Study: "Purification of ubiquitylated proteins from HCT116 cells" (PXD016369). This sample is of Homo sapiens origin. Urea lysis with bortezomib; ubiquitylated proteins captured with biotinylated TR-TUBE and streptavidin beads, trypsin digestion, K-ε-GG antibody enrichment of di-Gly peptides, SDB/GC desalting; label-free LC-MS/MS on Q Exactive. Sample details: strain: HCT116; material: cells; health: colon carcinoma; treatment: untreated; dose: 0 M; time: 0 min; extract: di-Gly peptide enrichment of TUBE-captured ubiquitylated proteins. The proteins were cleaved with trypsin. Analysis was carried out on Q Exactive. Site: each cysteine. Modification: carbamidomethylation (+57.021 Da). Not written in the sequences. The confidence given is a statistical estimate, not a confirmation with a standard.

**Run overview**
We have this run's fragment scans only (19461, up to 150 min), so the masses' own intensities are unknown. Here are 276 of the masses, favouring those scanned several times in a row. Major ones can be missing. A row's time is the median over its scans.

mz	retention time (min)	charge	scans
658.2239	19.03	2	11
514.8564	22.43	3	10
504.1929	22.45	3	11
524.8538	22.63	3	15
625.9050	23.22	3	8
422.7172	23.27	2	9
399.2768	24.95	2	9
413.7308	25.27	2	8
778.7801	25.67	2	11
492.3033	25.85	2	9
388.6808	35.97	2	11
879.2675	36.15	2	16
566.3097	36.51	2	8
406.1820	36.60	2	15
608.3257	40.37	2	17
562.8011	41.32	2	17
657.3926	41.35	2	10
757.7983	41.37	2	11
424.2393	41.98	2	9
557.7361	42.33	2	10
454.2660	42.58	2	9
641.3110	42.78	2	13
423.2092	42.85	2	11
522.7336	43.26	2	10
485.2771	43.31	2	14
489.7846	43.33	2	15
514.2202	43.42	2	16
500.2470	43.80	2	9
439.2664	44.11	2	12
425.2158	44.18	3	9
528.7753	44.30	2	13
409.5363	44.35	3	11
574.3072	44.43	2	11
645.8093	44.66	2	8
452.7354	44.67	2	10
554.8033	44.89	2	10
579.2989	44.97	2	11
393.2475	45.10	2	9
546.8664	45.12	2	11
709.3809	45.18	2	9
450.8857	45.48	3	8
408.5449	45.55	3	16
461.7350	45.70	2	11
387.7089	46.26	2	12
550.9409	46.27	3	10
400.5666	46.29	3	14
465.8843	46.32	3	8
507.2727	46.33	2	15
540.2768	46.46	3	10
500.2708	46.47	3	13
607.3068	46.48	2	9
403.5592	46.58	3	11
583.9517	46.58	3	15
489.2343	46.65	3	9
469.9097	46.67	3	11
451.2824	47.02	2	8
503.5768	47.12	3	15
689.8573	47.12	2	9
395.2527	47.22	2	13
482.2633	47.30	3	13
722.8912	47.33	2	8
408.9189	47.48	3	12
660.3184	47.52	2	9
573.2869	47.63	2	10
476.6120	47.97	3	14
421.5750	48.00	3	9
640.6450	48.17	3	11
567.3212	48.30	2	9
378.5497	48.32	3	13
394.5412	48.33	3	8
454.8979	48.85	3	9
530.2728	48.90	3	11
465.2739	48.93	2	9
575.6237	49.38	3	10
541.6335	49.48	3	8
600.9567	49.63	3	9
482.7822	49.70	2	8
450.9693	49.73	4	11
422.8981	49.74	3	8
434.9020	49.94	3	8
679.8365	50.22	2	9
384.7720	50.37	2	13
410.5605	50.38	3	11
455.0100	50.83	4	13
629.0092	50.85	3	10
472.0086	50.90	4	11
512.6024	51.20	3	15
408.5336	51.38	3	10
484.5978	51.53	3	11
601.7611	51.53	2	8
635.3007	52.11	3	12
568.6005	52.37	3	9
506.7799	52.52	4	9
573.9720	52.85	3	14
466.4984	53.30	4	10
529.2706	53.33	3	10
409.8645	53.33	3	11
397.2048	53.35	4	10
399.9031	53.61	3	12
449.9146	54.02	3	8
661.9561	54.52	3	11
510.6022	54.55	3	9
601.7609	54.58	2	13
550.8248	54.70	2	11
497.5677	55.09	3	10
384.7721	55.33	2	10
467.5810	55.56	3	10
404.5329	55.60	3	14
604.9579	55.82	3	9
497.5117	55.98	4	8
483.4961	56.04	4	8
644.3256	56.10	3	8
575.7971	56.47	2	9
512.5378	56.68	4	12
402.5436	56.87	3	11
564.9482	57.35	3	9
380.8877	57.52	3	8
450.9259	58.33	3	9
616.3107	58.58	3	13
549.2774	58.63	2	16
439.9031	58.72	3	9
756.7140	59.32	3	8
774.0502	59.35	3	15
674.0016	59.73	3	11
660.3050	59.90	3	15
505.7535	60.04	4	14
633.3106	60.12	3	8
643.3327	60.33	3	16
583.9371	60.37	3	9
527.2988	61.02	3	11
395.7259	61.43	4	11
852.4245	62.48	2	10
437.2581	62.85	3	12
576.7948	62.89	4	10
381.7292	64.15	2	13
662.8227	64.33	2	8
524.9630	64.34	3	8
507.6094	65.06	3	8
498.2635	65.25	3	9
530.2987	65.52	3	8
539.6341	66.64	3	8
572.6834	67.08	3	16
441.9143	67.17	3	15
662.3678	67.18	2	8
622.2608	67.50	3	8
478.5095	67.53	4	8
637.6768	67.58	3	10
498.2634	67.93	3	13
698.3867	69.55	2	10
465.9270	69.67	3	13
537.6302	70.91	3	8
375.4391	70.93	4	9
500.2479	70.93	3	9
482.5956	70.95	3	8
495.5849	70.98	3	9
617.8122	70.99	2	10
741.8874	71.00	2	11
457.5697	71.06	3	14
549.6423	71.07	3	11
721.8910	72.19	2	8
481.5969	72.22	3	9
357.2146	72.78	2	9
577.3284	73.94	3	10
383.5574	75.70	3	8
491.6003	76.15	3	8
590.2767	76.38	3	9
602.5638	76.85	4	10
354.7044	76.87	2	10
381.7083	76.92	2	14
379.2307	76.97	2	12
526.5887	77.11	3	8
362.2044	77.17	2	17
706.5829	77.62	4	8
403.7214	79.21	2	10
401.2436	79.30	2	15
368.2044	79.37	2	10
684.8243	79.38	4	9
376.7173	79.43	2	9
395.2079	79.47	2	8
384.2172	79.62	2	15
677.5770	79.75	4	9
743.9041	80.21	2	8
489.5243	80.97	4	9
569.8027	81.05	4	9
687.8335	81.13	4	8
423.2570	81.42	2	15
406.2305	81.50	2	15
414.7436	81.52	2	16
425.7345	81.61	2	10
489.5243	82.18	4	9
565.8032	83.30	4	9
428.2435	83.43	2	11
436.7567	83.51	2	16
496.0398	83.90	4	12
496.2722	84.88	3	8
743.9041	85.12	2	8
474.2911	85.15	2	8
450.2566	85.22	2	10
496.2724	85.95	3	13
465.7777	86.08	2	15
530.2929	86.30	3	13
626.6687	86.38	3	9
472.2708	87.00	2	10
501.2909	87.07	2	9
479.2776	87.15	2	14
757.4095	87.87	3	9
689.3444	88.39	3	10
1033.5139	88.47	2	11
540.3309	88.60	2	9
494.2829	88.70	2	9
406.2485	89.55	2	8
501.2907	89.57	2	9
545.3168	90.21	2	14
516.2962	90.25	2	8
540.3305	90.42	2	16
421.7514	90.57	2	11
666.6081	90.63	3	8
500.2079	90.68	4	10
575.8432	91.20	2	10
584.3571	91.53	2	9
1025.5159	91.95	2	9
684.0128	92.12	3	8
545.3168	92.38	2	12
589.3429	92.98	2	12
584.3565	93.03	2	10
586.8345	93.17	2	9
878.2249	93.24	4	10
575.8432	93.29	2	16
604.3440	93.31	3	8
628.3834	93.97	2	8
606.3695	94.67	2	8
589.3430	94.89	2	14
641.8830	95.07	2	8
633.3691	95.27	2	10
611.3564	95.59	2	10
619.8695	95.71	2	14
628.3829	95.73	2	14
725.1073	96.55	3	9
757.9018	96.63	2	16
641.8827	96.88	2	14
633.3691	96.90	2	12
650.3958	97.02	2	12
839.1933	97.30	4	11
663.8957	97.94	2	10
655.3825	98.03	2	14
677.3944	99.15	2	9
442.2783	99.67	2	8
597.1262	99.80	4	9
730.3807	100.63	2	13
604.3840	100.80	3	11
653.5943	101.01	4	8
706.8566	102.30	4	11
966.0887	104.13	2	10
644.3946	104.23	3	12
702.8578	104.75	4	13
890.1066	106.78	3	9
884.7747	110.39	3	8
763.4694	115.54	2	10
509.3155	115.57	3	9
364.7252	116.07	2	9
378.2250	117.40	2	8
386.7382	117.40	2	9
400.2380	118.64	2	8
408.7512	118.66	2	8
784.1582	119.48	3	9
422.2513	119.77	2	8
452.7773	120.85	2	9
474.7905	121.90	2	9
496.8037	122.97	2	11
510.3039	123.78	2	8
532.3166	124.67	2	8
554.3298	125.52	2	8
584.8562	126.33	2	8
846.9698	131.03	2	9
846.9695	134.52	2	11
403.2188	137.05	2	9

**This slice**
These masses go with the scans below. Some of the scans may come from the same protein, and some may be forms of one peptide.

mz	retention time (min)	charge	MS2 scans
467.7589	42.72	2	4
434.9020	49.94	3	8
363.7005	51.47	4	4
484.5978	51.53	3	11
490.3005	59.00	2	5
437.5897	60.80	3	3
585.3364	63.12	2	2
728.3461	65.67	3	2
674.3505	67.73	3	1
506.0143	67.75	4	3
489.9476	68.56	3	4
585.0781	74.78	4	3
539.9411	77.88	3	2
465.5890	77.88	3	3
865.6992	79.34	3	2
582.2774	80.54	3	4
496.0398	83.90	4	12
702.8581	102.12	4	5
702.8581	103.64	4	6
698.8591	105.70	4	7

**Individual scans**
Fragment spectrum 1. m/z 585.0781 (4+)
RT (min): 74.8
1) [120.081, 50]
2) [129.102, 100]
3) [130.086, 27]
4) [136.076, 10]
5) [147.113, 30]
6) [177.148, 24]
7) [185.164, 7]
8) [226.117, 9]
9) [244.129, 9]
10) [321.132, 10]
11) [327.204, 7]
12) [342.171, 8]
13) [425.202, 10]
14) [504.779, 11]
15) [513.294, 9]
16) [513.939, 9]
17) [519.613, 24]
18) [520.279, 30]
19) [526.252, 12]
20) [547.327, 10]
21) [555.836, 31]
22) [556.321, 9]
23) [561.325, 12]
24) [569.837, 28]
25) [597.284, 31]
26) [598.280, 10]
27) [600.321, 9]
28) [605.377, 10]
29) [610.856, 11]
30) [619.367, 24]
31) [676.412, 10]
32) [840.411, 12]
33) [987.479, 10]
Peaks accounted for: 147.113 [y1 +K], 600.321 [y11^2], 327.204 [b4^2], 513.294 [b7^2 +CVL], 569.837 [b8^2 +L], 619.367 [b9^2 +V], 129.102 [y1-H2O], 130.086 [y1-NH3], 504.779 [b7-NH3^2], 561.325 [b8-NH3^2], 610.856 [b9-NH3^2]
Ranking:
1) [+42.0106]-K[+114.0429]RLVCVLLVCSSAVAQLHK | 90%

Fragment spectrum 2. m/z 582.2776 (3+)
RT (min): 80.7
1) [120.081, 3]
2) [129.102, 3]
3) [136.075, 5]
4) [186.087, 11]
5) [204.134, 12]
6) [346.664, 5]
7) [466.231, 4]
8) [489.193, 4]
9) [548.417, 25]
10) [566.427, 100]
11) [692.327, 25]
Peaks accounted for: 204.134 [y2 +GK], 466.231 [y4 +FD], 692.327 [y6 +PE], 346.664 [y6^2], 186.087 [b2 +AN], 129.102 [y1-H2O], 120.081 [imm(F)], 136.075 [imm(Y)]
Ranking:
1) ANEYSFK[+114.0429]VPEFDGK | 90%

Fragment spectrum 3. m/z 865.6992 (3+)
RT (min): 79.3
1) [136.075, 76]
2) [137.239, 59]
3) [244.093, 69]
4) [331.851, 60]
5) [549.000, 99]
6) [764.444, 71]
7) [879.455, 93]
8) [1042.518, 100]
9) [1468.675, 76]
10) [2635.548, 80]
Peaks accounted for: 764.444 [y5], 879.455 [y6 +D], 1042.518 [y7 +Y], 244.093 [b2 +DQ], 136.075 [imm(Y)]
Ranking:
1) DQEEEM[+15.9949]DYAPDDVYDYK[+114.0429]IAR | 60%

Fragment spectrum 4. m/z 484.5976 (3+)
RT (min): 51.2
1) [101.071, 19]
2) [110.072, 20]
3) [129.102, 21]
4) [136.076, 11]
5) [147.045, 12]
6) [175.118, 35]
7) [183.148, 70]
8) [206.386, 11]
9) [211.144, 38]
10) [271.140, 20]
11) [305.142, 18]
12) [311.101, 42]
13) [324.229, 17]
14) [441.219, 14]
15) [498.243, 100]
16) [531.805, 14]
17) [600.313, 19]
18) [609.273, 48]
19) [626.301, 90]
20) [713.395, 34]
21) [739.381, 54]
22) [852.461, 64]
Peaks accounted for: 175.118 [y1 +R], 441.219 [y3 +HE], 498.243 [y4 +G], 626.301 [y5 +Q], 739.381 [y6 +L], 852.461 [y7 +L], 531.805 [y9^2 +PI], 600.313 [b4], 713.395 [b5 +L], 609.273 [y5-NH3], 305.142 [y5-NH3^2], 183.148 [int. PI-CO], 211.144 [int. PI], 324.229 [int. PIL], 101.071 [imm(Q)], 110.072 [imm(H)]
Ranking:
1) M[+15.9949]K[+114.0429]PILLQGHER | 99%

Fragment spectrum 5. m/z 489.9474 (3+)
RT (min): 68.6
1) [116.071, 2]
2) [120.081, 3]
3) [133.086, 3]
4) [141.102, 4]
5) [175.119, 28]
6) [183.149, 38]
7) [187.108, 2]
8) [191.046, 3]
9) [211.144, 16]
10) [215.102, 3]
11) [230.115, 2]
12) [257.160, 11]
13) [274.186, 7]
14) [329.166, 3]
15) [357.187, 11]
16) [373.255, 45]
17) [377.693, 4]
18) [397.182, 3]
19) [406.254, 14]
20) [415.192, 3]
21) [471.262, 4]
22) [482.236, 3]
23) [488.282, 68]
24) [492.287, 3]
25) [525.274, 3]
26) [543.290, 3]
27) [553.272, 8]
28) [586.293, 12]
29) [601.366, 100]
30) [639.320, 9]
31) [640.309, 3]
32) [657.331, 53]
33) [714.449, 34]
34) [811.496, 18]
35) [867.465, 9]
Peaks accounted for: 175.119 [y1 +R], 274.186 [y2 +V], 373.255 [y3 +V], 488.282 [y4 +D], 601.366 [y5 +I], 714.449 [y6 +I], 811.496 [y7 +P], 406.254 [y7^2], 357.187 [b2 +NK[+114.0429]], 586.293 [b5 +TGA], 657.331 [b6 +A], 329.166 [b6^2], 377.693 [b7^2 +P], 867.465 [b8 +I], 257.160 [y2-NH3], 639.320 [b6-H2O], 640.309 [b6-NH3], 183.149 [int. PI-CO], 187.108 [int. DV-CO], 211.144 [int. PI], 215.102 [int. DV], 230.115 [int. TGA]
Ranking:
1) NK[+114.0429]TGAAPIIDVVR | 99%

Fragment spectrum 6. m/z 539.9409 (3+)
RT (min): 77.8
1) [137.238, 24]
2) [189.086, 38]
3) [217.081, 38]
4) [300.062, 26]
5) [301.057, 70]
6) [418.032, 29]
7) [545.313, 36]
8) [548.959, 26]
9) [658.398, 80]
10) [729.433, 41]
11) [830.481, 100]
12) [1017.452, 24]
Peaks accounted for: 545.313 [y3 +K[+114.0429]QR], 658.398 [y4 +L], 729.433 [y5 +A], 830.481 [y6 +T], 217.081 [b2 +TD], 189.086 [a2]
Ranking:
1) TDLDDDITALK[+114.0429]QR | 90%

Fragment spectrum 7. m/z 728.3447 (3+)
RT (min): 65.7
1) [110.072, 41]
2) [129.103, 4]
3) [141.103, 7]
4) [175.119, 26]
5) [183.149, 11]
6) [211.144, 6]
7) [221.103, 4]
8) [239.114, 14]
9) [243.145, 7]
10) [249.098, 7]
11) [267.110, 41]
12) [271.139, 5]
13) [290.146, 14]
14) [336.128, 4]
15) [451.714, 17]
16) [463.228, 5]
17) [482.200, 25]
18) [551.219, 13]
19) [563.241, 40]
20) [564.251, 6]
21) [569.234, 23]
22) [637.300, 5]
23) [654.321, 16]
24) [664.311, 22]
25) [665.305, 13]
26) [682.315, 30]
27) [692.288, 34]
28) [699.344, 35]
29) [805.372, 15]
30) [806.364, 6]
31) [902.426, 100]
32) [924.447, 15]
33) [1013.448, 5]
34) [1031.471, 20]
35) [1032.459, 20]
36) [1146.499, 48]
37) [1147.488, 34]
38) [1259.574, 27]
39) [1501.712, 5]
Peaks accounted for: 175.119 [y1 +R], 290.146 [y2 +D], 563.241 [y5 +GSE], 692.288 [y6 +E], 805.372 [y7 +L], 902.426 [y8 +P], 451.714 [y8^2], 1031.471 [y9 +E], 1146.499 [y10 +D], 1259.574 [y11 +I], 1501.712 [y12 +K[+114.0429]], 267.110 [b2 +HE], 482.200 [b5 +SGA], 569.234 [b6 +S], 682.315 [b7 +I], 924.447 [b8 +K[+114.0429]], 1013.448 [y9-H2O], 249.098 [b2-H2O], 336.128 [b3-H2O], 551.219 [b6-H2O], 664.311 [b7-H2O], 239.114 [a2], 654.321 [a7], 183.149 [int. PL-CO], 211.144 [int. PL], 110.072 [imm(H)]
Ranking:
1) HESGASIK[+114.0429]IDEPLEGSEDR | 99%

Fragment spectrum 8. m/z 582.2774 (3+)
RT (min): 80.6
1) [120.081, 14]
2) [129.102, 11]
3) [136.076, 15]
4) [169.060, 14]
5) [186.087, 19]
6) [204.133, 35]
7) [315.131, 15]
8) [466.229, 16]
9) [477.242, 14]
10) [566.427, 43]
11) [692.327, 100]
Same precursor as scan 2 and at about the same time. Shared peaks include scan 2's b2, y2, y4 and y6.
Peaks accounted for: 204.133 [y2 +GK], 466.229 [y4 +FD], 692.327 [y6 +PE], 186.087 [b2 +AN], 315.131 [b3 +E], 129.102 [y1-H2O], 169.060 [b2-NH3], 477.242 [int. SFK[+114.0429]], 120.081 [imm(F)], 136.076 [imm(Y)]
Ranking:
1) ANEYSFK[+114.0429]VPEFDGK | 90%

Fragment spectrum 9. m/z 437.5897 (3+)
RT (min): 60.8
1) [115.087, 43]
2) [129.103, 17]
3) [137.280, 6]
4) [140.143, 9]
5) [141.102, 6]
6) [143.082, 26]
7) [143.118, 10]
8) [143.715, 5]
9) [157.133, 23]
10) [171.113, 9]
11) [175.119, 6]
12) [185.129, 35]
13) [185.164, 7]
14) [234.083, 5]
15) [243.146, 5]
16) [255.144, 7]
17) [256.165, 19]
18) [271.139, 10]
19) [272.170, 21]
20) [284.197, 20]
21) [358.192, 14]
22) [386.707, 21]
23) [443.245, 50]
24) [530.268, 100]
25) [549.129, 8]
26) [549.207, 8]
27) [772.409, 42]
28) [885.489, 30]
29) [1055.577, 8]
Peaks accounted for: 175.119 [y1 +R], 272.170 [y2 +P], 530.268 [y5 +SGN], 772.409 [y6 +K[+114.0429]], 386.707 [y6^2], 885.489 [y7 +L], 143.082 [b2 +AA], 256.165 [b3 +L], 255.144 [y2-NH3], 115.087 [a2], 143.118 [int. AV-CO], 157.133 [int. AL-CO], 171.113 [int. AV], 185.129 [int. AL], 284.197 [int. LAV]
Ranking:
1) AALAVLK[+114.0429]SGNPR | 99%

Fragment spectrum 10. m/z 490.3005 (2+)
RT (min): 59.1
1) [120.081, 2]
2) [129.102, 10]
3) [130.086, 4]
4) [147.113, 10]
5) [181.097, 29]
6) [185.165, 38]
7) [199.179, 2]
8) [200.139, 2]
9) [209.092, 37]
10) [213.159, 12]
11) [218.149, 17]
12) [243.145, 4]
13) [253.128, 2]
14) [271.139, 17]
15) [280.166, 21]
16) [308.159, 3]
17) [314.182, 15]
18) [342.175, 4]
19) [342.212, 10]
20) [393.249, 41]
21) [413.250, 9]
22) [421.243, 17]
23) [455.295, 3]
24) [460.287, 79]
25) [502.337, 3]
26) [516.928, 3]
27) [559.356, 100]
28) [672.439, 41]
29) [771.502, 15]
Peaks accounted for: 147.113 [y1 +K], 218.149 [y2 +A], 460.287 [y3 +K[+114.0429]], 559.356 [y4 +V], 672.439 [y5 +I], 771.502 [y6 +V], 209.092 [b2 +[-17.0265]-QP], 308.159 [b3 +V], 421.243 [b4 +I], 129.102 [y1-H2O], 130.086 [y1-NH3], 200.139 [y2-H2O], 181.097 [a2], 280.166 [a3], 393.249 [a4], 185.165 [int. VI-CO], 213.159 [int. VI], 314.182 [int. K[+114.0429]A], 342.212 [int. VK[+114.0429]], 413.250 [int. VK[+114.0429]A], 455.295 [int. IVK[+114.0429]]
Ranking:
1) [-17.0265]-QPVIVK[+114.0429]AK | 99%

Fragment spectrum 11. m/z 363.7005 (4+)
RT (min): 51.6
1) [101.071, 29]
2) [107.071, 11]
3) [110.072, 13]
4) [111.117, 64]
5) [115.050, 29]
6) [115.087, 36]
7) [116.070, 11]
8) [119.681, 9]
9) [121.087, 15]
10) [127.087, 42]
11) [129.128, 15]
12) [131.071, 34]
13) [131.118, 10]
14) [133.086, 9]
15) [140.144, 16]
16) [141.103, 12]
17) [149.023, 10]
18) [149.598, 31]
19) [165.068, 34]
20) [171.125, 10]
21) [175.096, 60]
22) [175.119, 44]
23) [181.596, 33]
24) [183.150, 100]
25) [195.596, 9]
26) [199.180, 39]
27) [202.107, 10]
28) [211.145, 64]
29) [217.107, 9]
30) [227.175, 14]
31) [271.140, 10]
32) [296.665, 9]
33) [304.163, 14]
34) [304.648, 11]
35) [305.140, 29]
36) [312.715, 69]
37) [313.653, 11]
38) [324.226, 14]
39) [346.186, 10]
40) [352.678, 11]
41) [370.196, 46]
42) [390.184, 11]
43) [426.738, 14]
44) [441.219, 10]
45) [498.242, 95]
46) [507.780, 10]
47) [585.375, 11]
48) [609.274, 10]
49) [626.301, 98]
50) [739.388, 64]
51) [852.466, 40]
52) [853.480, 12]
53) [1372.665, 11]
Same neutral mass as scan 4, in a different charge state and at about the same time. Recurring here: scan 4's y1, y3, y4, y5, y6 and y7.
Peaks accounted for: 175.119 [y1 +R], 304.163 [y2 +E], 441.219 [y3 +H], 498.242 [y4 +G], 626.301 [y5 +Q], 313.653 [y5^2], 739.388 [y6 +L], 370.196 [y6^2], 852.466 [y7 +L], 426.738 [y7^2], 390.184 [b2 +M[+15.9949]K[+114.0429]], 195.596 [b2^2], 609.274 [y5-NH3], 304.648 [y5-H2O^2], 305.140 [y5-NH3^2], 324.226 [int. PIL], 101.071 [imm(Q)], 110.072 [imm(H)]
Ranking:
1) M[+15.9949]K[+114.0429]PILLQGHER | 99%

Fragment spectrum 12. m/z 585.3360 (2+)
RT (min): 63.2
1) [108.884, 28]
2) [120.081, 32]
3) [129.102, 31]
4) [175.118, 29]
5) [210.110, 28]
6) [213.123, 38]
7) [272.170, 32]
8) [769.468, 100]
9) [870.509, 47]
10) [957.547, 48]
Peaks accounted for: 175.118 [y1 +R], 272.170 [y2 +P], 769.468 [y6], 870.509 [y7 +T], 957.547 [y8 +S], 213.123 [b2 +[+42.0106]-AV]
Ranking:
1) [+42.0106]-AVSTGVK[+114.0429]VPR | 99%

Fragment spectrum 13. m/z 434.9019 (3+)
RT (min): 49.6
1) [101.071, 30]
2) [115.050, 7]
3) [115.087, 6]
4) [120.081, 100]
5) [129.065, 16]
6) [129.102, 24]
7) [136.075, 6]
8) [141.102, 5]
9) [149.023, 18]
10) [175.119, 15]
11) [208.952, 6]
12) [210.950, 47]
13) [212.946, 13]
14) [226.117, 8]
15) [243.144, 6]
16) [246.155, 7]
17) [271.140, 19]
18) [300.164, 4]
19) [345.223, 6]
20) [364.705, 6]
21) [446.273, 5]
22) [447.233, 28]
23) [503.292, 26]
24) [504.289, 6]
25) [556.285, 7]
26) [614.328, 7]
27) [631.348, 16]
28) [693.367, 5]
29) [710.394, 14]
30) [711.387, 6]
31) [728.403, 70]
Peaks accounted for: 175.119 [y1 +R], 246.155 [y2 +A], 345.223 [y3 +V], 446.273 [y4 +T], 503.292 [y5 +G], 631.348 [y6 +Q], 728.403 [y7 +P], 364.705 [y7^2], 129.065 [b2 +GA], 243.144 [y5-H2O^2], 614.328 [y6-NH3], 710.394 [y7-H2O], 101.071 [a2], 226.117 [int. PQ], 300.164 [int. GK[+114.0429]], 447.233 [int. FGK[+114.0429]], 120.081 [imm(F)]
Ranking:
1) GAFGK[+114.0429]PQGTVAR | 99%

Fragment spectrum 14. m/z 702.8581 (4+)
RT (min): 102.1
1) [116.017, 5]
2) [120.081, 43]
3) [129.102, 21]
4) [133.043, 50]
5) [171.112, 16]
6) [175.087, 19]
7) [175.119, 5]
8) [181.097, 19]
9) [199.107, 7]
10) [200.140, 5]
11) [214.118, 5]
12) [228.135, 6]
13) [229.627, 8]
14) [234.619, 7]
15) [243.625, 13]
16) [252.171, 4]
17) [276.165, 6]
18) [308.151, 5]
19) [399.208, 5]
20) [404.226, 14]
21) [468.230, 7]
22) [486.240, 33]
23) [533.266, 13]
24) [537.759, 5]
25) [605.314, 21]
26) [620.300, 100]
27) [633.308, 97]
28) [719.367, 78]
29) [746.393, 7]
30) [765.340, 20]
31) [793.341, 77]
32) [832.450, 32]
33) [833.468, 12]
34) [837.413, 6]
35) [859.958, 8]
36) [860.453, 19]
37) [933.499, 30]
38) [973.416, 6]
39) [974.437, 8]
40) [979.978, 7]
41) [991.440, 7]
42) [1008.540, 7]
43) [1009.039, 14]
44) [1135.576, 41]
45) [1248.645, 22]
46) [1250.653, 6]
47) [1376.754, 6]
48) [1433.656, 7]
Peaks accounted for: 175.119 [y1 +R], 276.165 [y2 +T], 404.226 [y3 +Q], 533.266 [y4 +E], 620.300 [y5 +S], 719.367 [y6 +V], 832.450 [y7 +L], 933.499 [y8 +T], 1135.576 [y9 +W[+15.9949]], 1248.645 [y10 +L], 1376.754 [y11 +K], 746.393 [y12^2 +D], 859.958 [y14^2 +NL], 1008.540 [y17^2 +PTV], 399.208 [b3 +RNQ], 486.240 [b4 +S], 243.625 [b4^2], 633.308 [b5 +F], 793.341 [b6 +C], 991.440 [b8 +PT], 837.413 [b14^2], 468.230 [b4-H2O], 234.619 [b4-H2O^2], 308.151 [b5-H2O^2], 979.978 [b16-H2O^2], 605.314 [a5], 765.340 [a6], 171.112 [int. PT-CO], 181.097 [int. PT-H2O], 199.107 [int. PT], 200.140 [int. NL-CO], 214.118 [int. VN], 228.135 [int. NL], 120.081 [imm(F)], 133.043 [imm(C(cam))], 1009.039 [y17^2 isotope]
Ranking:
1) RNQSFCPTVNLDKLW[+15.9949]TLVSEQTR | 90%

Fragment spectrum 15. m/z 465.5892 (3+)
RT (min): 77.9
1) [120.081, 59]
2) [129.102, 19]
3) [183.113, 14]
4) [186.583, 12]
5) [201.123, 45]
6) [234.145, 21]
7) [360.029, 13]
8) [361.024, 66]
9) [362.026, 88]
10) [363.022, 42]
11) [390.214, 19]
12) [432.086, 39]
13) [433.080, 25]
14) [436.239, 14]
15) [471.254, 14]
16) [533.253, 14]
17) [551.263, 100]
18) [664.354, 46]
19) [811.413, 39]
Peaks accounted for: 234.145 [y2 +SK], 436.239 [y4 +TT], 551.263 [y5 +D], 664.354 [y6 +I], 811.413 [y7 +F], 129.102 [y1-H2O], 533.253 [y5-H2O], 471.254 [b7-H2O^2], 201.123 [a2], 390.214 [int. K[+114.0429]F], 120.081 [imm(F)]
Ranking:
1) IDLK[+114.0429]FIDTTSK | 99%

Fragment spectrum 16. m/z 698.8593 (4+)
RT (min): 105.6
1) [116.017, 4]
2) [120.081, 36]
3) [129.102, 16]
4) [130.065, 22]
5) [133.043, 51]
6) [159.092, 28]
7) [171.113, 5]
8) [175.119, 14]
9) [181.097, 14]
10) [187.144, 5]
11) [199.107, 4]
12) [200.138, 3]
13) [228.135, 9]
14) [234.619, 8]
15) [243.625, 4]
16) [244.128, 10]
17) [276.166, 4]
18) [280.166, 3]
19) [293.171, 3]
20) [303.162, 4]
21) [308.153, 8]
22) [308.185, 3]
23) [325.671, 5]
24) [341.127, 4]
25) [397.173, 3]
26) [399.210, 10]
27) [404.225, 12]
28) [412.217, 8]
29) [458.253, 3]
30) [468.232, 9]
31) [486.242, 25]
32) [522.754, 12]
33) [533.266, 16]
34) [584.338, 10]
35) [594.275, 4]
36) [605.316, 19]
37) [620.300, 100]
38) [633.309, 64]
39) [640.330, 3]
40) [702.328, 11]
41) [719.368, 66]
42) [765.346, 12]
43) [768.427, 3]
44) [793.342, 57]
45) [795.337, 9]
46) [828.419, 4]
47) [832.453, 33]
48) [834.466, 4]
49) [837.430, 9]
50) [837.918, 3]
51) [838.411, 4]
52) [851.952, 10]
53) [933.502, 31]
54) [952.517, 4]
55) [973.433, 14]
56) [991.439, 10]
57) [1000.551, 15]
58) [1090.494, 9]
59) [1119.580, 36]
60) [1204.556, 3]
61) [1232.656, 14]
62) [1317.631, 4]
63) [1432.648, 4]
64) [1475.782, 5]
Compared with scan 14, this peptide measures about 16.00 Da lighter. Recurring here: scan 14's y1, y2, y3, y4, y5, y6, y7 and y8. Shifted by that mass, divided by the ion's charge: that scan's y9 to 1119.580, y10 to 1232.656, y14^2 to 851.952, y17^2 to 1000.551.
Peaks accounted for: 175.119 [y1 +R], 276.166 [y2 +T], 404.225 [y3 +Q], 533.266 [y4 +E], 620.300 [y5 +S], 719.368 [y6 +V], 832.453 [y7 +L], 933.502 [y8 +T], 1119.580 [y9 +W], 1232.656 [y10 +L], 1475.782 [y12 +DK], 851.952 [y14^2 +NL], 1000.551 [y17^2 +PTV], 399.210 [b3 +RNQ], 486.242 [b4 +S], 243.625 [b4^2], 633.309 [b5 +F], 793.342 [b6 +C], 397.173 [b6^2], 991.439 [b8 +PT], 1090.494 [b9 +V], 1204.556 [b10 +N], 1317.631 [b11 +L], 1432.648 [b12 +D], 837.430 [b14^2 +KL], 458.253 [y8-H2O^2], 468.232 [b4-H2O], 234.619 [b4-H2O^2], 308.153 [b5-H2O^2], 973.433 [b8-H2O], 594.275 [b10-NH3^2], 828.419 [b14-H2O^2], 605.316 [a5], 765.346 [a6], 171.113 [int. PT-CO], 181.097 [int. PT-H2O], 199.107 [int. PT], 200.138 [int. NL-CO], 228.135 [int. NL], 244.128 [int. DK], 412.217 [int. PTVN], 640.330 [int. PTVNLD], 120.081 [imm(F)], 133.043 [imm(C(cam))], 159.092 [imm(W)]
Ranking:
1) RNQSFCPTVNLDKLWTLVSEQTR | 99%

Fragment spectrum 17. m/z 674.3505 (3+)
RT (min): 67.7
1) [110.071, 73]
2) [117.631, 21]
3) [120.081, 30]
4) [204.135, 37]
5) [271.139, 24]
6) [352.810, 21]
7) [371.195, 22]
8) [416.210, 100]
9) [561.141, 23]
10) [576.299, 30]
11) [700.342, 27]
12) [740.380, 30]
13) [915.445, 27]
Peaks accounted for: 204.135 [y2 +GK], 416.210 [y4 +PD], 700.342 [y6 +FH], 740.380 [b6], 576.299 [b10^2], 110.071 [imm(H)], 120.081 [imm(F)]
Ranking:
1) VK[+114.0429]GHFGPINSVAFHPDGK | 90%

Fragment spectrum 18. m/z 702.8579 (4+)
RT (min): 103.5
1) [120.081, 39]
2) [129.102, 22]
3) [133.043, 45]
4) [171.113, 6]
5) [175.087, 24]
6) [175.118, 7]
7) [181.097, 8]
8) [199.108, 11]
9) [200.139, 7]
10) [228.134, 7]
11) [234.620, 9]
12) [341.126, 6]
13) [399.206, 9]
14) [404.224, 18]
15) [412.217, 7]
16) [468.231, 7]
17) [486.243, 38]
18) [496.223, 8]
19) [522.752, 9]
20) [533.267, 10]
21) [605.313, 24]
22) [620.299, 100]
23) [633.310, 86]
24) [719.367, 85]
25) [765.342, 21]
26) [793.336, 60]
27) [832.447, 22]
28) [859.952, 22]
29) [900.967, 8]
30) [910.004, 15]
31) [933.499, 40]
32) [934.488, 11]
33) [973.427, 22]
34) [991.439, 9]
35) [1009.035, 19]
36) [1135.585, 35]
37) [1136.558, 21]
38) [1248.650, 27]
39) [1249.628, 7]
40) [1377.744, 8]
The same precursor as scan 14. Recurring here: scan 14's y4, y5, y6, y7, y8, y9, y10 and y14^2.
Peaks accounted for: 175.118 [y1 +R], 404.224 [y3 +QT], 533.267 [y4 +E], 620.299 [y5 +S], 719.367 [y6 +V], 832.447 [y7 +L], 933.499 [y8 +T], 1135.585 [y9 +W[+15.9949]], 1248.650 [y10 +L], 859.952 [y14^2], 399.206 [b3 +RNQ], 486.243 [b4 +S], 633.310 [b5 +F], 793.336 [b6 +C], 991.439 [b8 +PT], 496.223 [b8^2], 900.967 [y15-NH3^2], 468.231 [b4-H2O], 234.620 [b4-H2O^2], 973.427 [b8-H2O], 605.313 [a5], 765.342 [a6], 171.113 [int. PT-CO], 181.097 [int. PT-H2O], 199.108 [int. PT], 200.139 [int. NL-CO], 228.134 [int. NL], 412.217 [int. PTVN], 120.081 [imm(F)], 133.043 [imm(C(cam))]
Ranking:
1) RNQSFCPTVNLDKLW[+15.9949]TLVSEQTR | 90%

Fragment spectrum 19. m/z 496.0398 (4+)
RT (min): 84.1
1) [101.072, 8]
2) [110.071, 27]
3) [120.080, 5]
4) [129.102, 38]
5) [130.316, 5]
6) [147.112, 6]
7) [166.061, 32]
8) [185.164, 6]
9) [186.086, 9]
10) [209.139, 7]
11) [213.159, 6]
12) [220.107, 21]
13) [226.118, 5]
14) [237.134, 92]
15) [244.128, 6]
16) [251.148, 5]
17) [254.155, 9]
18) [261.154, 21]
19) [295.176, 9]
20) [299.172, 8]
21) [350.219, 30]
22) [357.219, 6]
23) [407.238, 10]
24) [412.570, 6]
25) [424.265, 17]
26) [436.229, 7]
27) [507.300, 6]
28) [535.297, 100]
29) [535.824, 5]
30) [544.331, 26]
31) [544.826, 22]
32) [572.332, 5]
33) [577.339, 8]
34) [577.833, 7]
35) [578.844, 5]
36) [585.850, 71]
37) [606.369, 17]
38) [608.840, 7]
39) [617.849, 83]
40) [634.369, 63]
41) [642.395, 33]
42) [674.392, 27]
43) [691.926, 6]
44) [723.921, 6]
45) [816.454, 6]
Peaks accounted for: 147.112 [y1 +K], 261.154 [y2 +N], 544.331 [y9^2], 617.849 [y10^2 +M[+15.9949]], 674.392 [y11^2 +I], 723.921 [y12^2 +V], 816.454 [y14^2 +GQ], 237.134 [b2 +VH], 350.219 [b3 +I], 407.238 [b4 +G], 535.297 [b5 +Q], 634.369 [b6 +V], 129.102 [y1-H2O], 244.128 [y2-NH3], 357.219 [y6-H2O^2], 535.824 [y9-NH3^2], 585.850 [y10-CH4SO^2], 608.840 [y10-H2O^2], 642.395 [y11-CH4SO^2], 691.926 [y12-CH4SO^2], 209.139 [a2], 507.300 [a5], 606.369 [a6], 185.164 [int. VI-CO], 186.086 [int. GQ], 213.159 [int. VI], 251.148 [int. HI], 299.172 [int. IGQ], 436.229 [int. HIGQ], 101.072 [imm(Q)], 110.071 [imm(H)]
Ranking:
1) VHIGQVIM[+15.9949]SIRTKLQNK | 99%

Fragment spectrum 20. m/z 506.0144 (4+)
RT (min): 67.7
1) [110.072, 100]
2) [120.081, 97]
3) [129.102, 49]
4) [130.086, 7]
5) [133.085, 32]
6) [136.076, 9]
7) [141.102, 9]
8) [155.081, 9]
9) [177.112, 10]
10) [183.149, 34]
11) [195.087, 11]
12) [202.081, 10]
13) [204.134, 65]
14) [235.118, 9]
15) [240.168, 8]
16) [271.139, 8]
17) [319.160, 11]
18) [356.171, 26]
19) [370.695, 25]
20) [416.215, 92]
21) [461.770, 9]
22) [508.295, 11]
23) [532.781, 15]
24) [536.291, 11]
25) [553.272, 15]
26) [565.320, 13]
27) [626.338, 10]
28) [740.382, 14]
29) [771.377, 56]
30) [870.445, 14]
Same neutral mass as scan 17, in a different charge state and at about the same time. Recurring here: scan 17's b6, y2 and y4.
Peaks accounted for: 204.134 [y2 +GK], 319.160 [y3 +D], 416.215 [y4 +P], 553.272 [y5 +H], 771.377 [y7 +AF], 870.445 [y8 +V], 536.291 [b4], 740.382 [b6 +FG], 370.695 [b6^2], 532.781 [b9^2 +PIN], 129.102 [y1-H2O], 130.086 [y1-NH3], 508.295 [a4], 155.081 [int. GP], 195.087 [int. GH], 202.081 [int. NS], 235.118 [int. HP], 356.171 [int. AFH], 110.072 [imm(H)], 120.081 [imm(F)]
Ranking:
1) VK[+114.0429]GHFGPINSVAFHPDGK | 99%

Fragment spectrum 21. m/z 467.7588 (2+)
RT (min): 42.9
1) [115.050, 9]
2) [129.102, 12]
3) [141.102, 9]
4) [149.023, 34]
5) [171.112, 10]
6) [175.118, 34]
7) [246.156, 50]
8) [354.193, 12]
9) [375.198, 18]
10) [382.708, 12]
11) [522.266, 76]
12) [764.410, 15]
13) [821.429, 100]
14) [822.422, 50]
Peaks accounted for: 175.118 [y1 +R], 246.156 [y2 +A], 375.198 [y3 +E], 522.266 [y4 +F], 764.410 [y5 +K[+114.0429]], 382.708 [y5^2], 821.429 [y6 +G], 171.112 [b2 +IG]
Ranking:
1) IGK[+114.0429]FEAR | 99%

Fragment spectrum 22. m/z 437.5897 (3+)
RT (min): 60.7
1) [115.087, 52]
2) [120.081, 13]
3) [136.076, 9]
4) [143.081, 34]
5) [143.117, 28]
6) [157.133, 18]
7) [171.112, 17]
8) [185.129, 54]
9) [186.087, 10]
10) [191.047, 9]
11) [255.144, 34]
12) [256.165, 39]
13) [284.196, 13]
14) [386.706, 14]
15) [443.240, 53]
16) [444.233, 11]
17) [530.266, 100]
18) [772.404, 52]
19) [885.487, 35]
Same precursor as scan 9 and at about the same time. The peaks in common include that scan's b2, b3, y5, y6, y6^2 and y7.
Peaks accounted for: 530.266 [y5], 772.404 [y6 +K[+114.0429]], 386.706 [y6^2], 885.487 [y7 +L], 143.081 [b2 +AA], 256.165 [b3 +L], 255.144 [y2-NH3], 115.087 [a2], 143.117 [int. AV-CO], 157.133 [int. AL-CO], 171.112 [int. AV], 185.129 [int. AL], 284.196 [int. LAV]
Ranking:
1) AALAVLK[+114.0429]SGNPR | 99%

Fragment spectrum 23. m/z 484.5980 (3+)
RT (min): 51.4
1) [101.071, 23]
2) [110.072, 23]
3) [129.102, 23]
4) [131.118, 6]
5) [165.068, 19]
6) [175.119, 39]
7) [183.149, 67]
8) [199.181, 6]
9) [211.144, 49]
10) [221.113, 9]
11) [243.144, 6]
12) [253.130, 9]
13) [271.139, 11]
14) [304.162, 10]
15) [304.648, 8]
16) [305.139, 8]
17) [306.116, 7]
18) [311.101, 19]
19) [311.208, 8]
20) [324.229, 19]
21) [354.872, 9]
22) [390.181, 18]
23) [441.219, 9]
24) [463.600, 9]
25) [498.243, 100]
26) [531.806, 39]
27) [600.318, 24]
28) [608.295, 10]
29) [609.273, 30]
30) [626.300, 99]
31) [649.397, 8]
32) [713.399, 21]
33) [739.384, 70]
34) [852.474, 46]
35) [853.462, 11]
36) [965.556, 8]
Same neutral mass as scan 11, at another charge and at about the same time. The peaks in common include scan 11's b2, y1, y2, y3, y4, y5, y6 and y7.
Peaks accounted for: 175.119 [y1 +R], 304.162 [y2 +E], 441.219 [y3 +H], 221.113 [y3^2], 498.243 [y4 +G], 626.300 [y5 +Q], 739.384 [y6 +L], 852.474 [y7 +L], 965.556 [y8 +I], 531.806 [y9^2 +P], 354.872 [y9^3], 390.181 [b2 +M[+15.9949]K[+114.0429]], 600.318 [b4 +PI], 713.399 [b5 +L], 608.295 [y5-H2O], 609.273 [y5-NH3], 304.648 [y5-H2O^2], 305.139 [y5-NH3^2], 183.149 [int. PI-CO], 211.144 [int. PI], 324.229 [int. PIL], 101.071 [imm(Q)], 110.072 [imm(H)]
Ranking:
1) M[+15.9949]K[+114.0429]PILLQGHER | 99%

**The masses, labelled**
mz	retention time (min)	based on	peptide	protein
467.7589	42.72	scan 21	IGK[+114.0429]FEAR	EIF3I
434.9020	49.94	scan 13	GAFGK[+114.0429]PQGTVAR	RPL10 (or a close relative)
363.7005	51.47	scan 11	M[+15.9949]K[+114.0429]PILLQGHER	EIF3I
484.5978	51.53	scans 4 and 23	M[+15.9949]K[+114.0429]PILLQGHER	EIF3I
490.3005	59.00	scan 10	[-17.0265]-QPVIVK[+114.0429]AK	RPL27A
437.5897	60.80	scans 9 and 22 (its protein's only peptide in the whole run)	AALAVLK[+114.0429]SGNPR	CCNA2 (rests on one peptide)
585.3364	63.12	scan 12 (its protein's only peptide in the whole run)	[+42.0106]-AVSTGVK[+114.0429]VPR	UBE2V2 (rests on one peptide)
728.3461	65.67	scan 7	HESGASIK[+114.0429]IDEPLEGSEDR	HNRNPK
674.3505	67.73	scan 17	VK[+114.0429]GHFGPINSVAFHPDGK	EIF3I
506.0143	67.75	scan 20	VK[+114.0429]GHFGPINSVAFHPDGK	EIF3I
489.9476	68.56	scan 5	NK[+114.0429]TGAAPIIDVVR	RPL27A
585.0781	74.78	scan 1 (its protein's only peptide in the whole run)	[+42.0106]-K[+114.0429]RLVCVLLVCSSAVAQLHK	CTSS (rests on one peptide)
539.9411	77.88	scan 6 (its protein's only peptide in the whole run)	TDLDDDITALK[+114.0429]QR	CDC73 (rests on one peptide)
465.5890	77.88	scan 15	IDLK[+114.0429]FIDTTSK	RPL3
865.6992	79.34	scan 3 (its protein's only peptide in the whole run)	DQEEEM[+15.9949]DYAPDDVYDYK[+114.0429]IAR (uncertain)	PAF1, if the peptide is right (rests on one peptide)
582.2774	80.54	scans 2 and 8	ANEYSFK[+114.0429]VPEFDGK	PDP1
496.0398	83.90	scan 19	VHIGQVIM[+15.9949]SIRTKLQNK	RPL10
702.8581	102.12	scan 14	RNQSFCPTVNLDKLW[+15.9949]TLVSEQTR	RPL27A
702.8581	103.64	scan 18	RNQSFCPTVNLDKLW[+15.9949]TLVSEQTR	RPL27A
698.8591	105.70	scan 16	RNQSFCPTVNLDKLWTLVSEQTR	RPL27A

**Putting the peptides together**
- Scans 4, 11, 17, 20, 21 and 23: 3 peptides of Eukaryotic translation initiation factor 3 subunit I (EIF3I, Q13347). These scans cover residues 1-11, 262-268 and 281-298 of its 325 residues.
- Scans 5, 10, 14, 16 and 18: 3 peptides of Large ribosomal subunit protein uL15 (RPL27A, P46776). These scans cover residues 65-87, 93-105 and 120-127 of its 148 residues.
- Scans 13 and 19: 2 peptides of Large ribosomal subunit protein uL16 (RPL10, P27635). These scans cover residues 117-145 of its 214 residues. 1 of the peptides could also come from a close relative.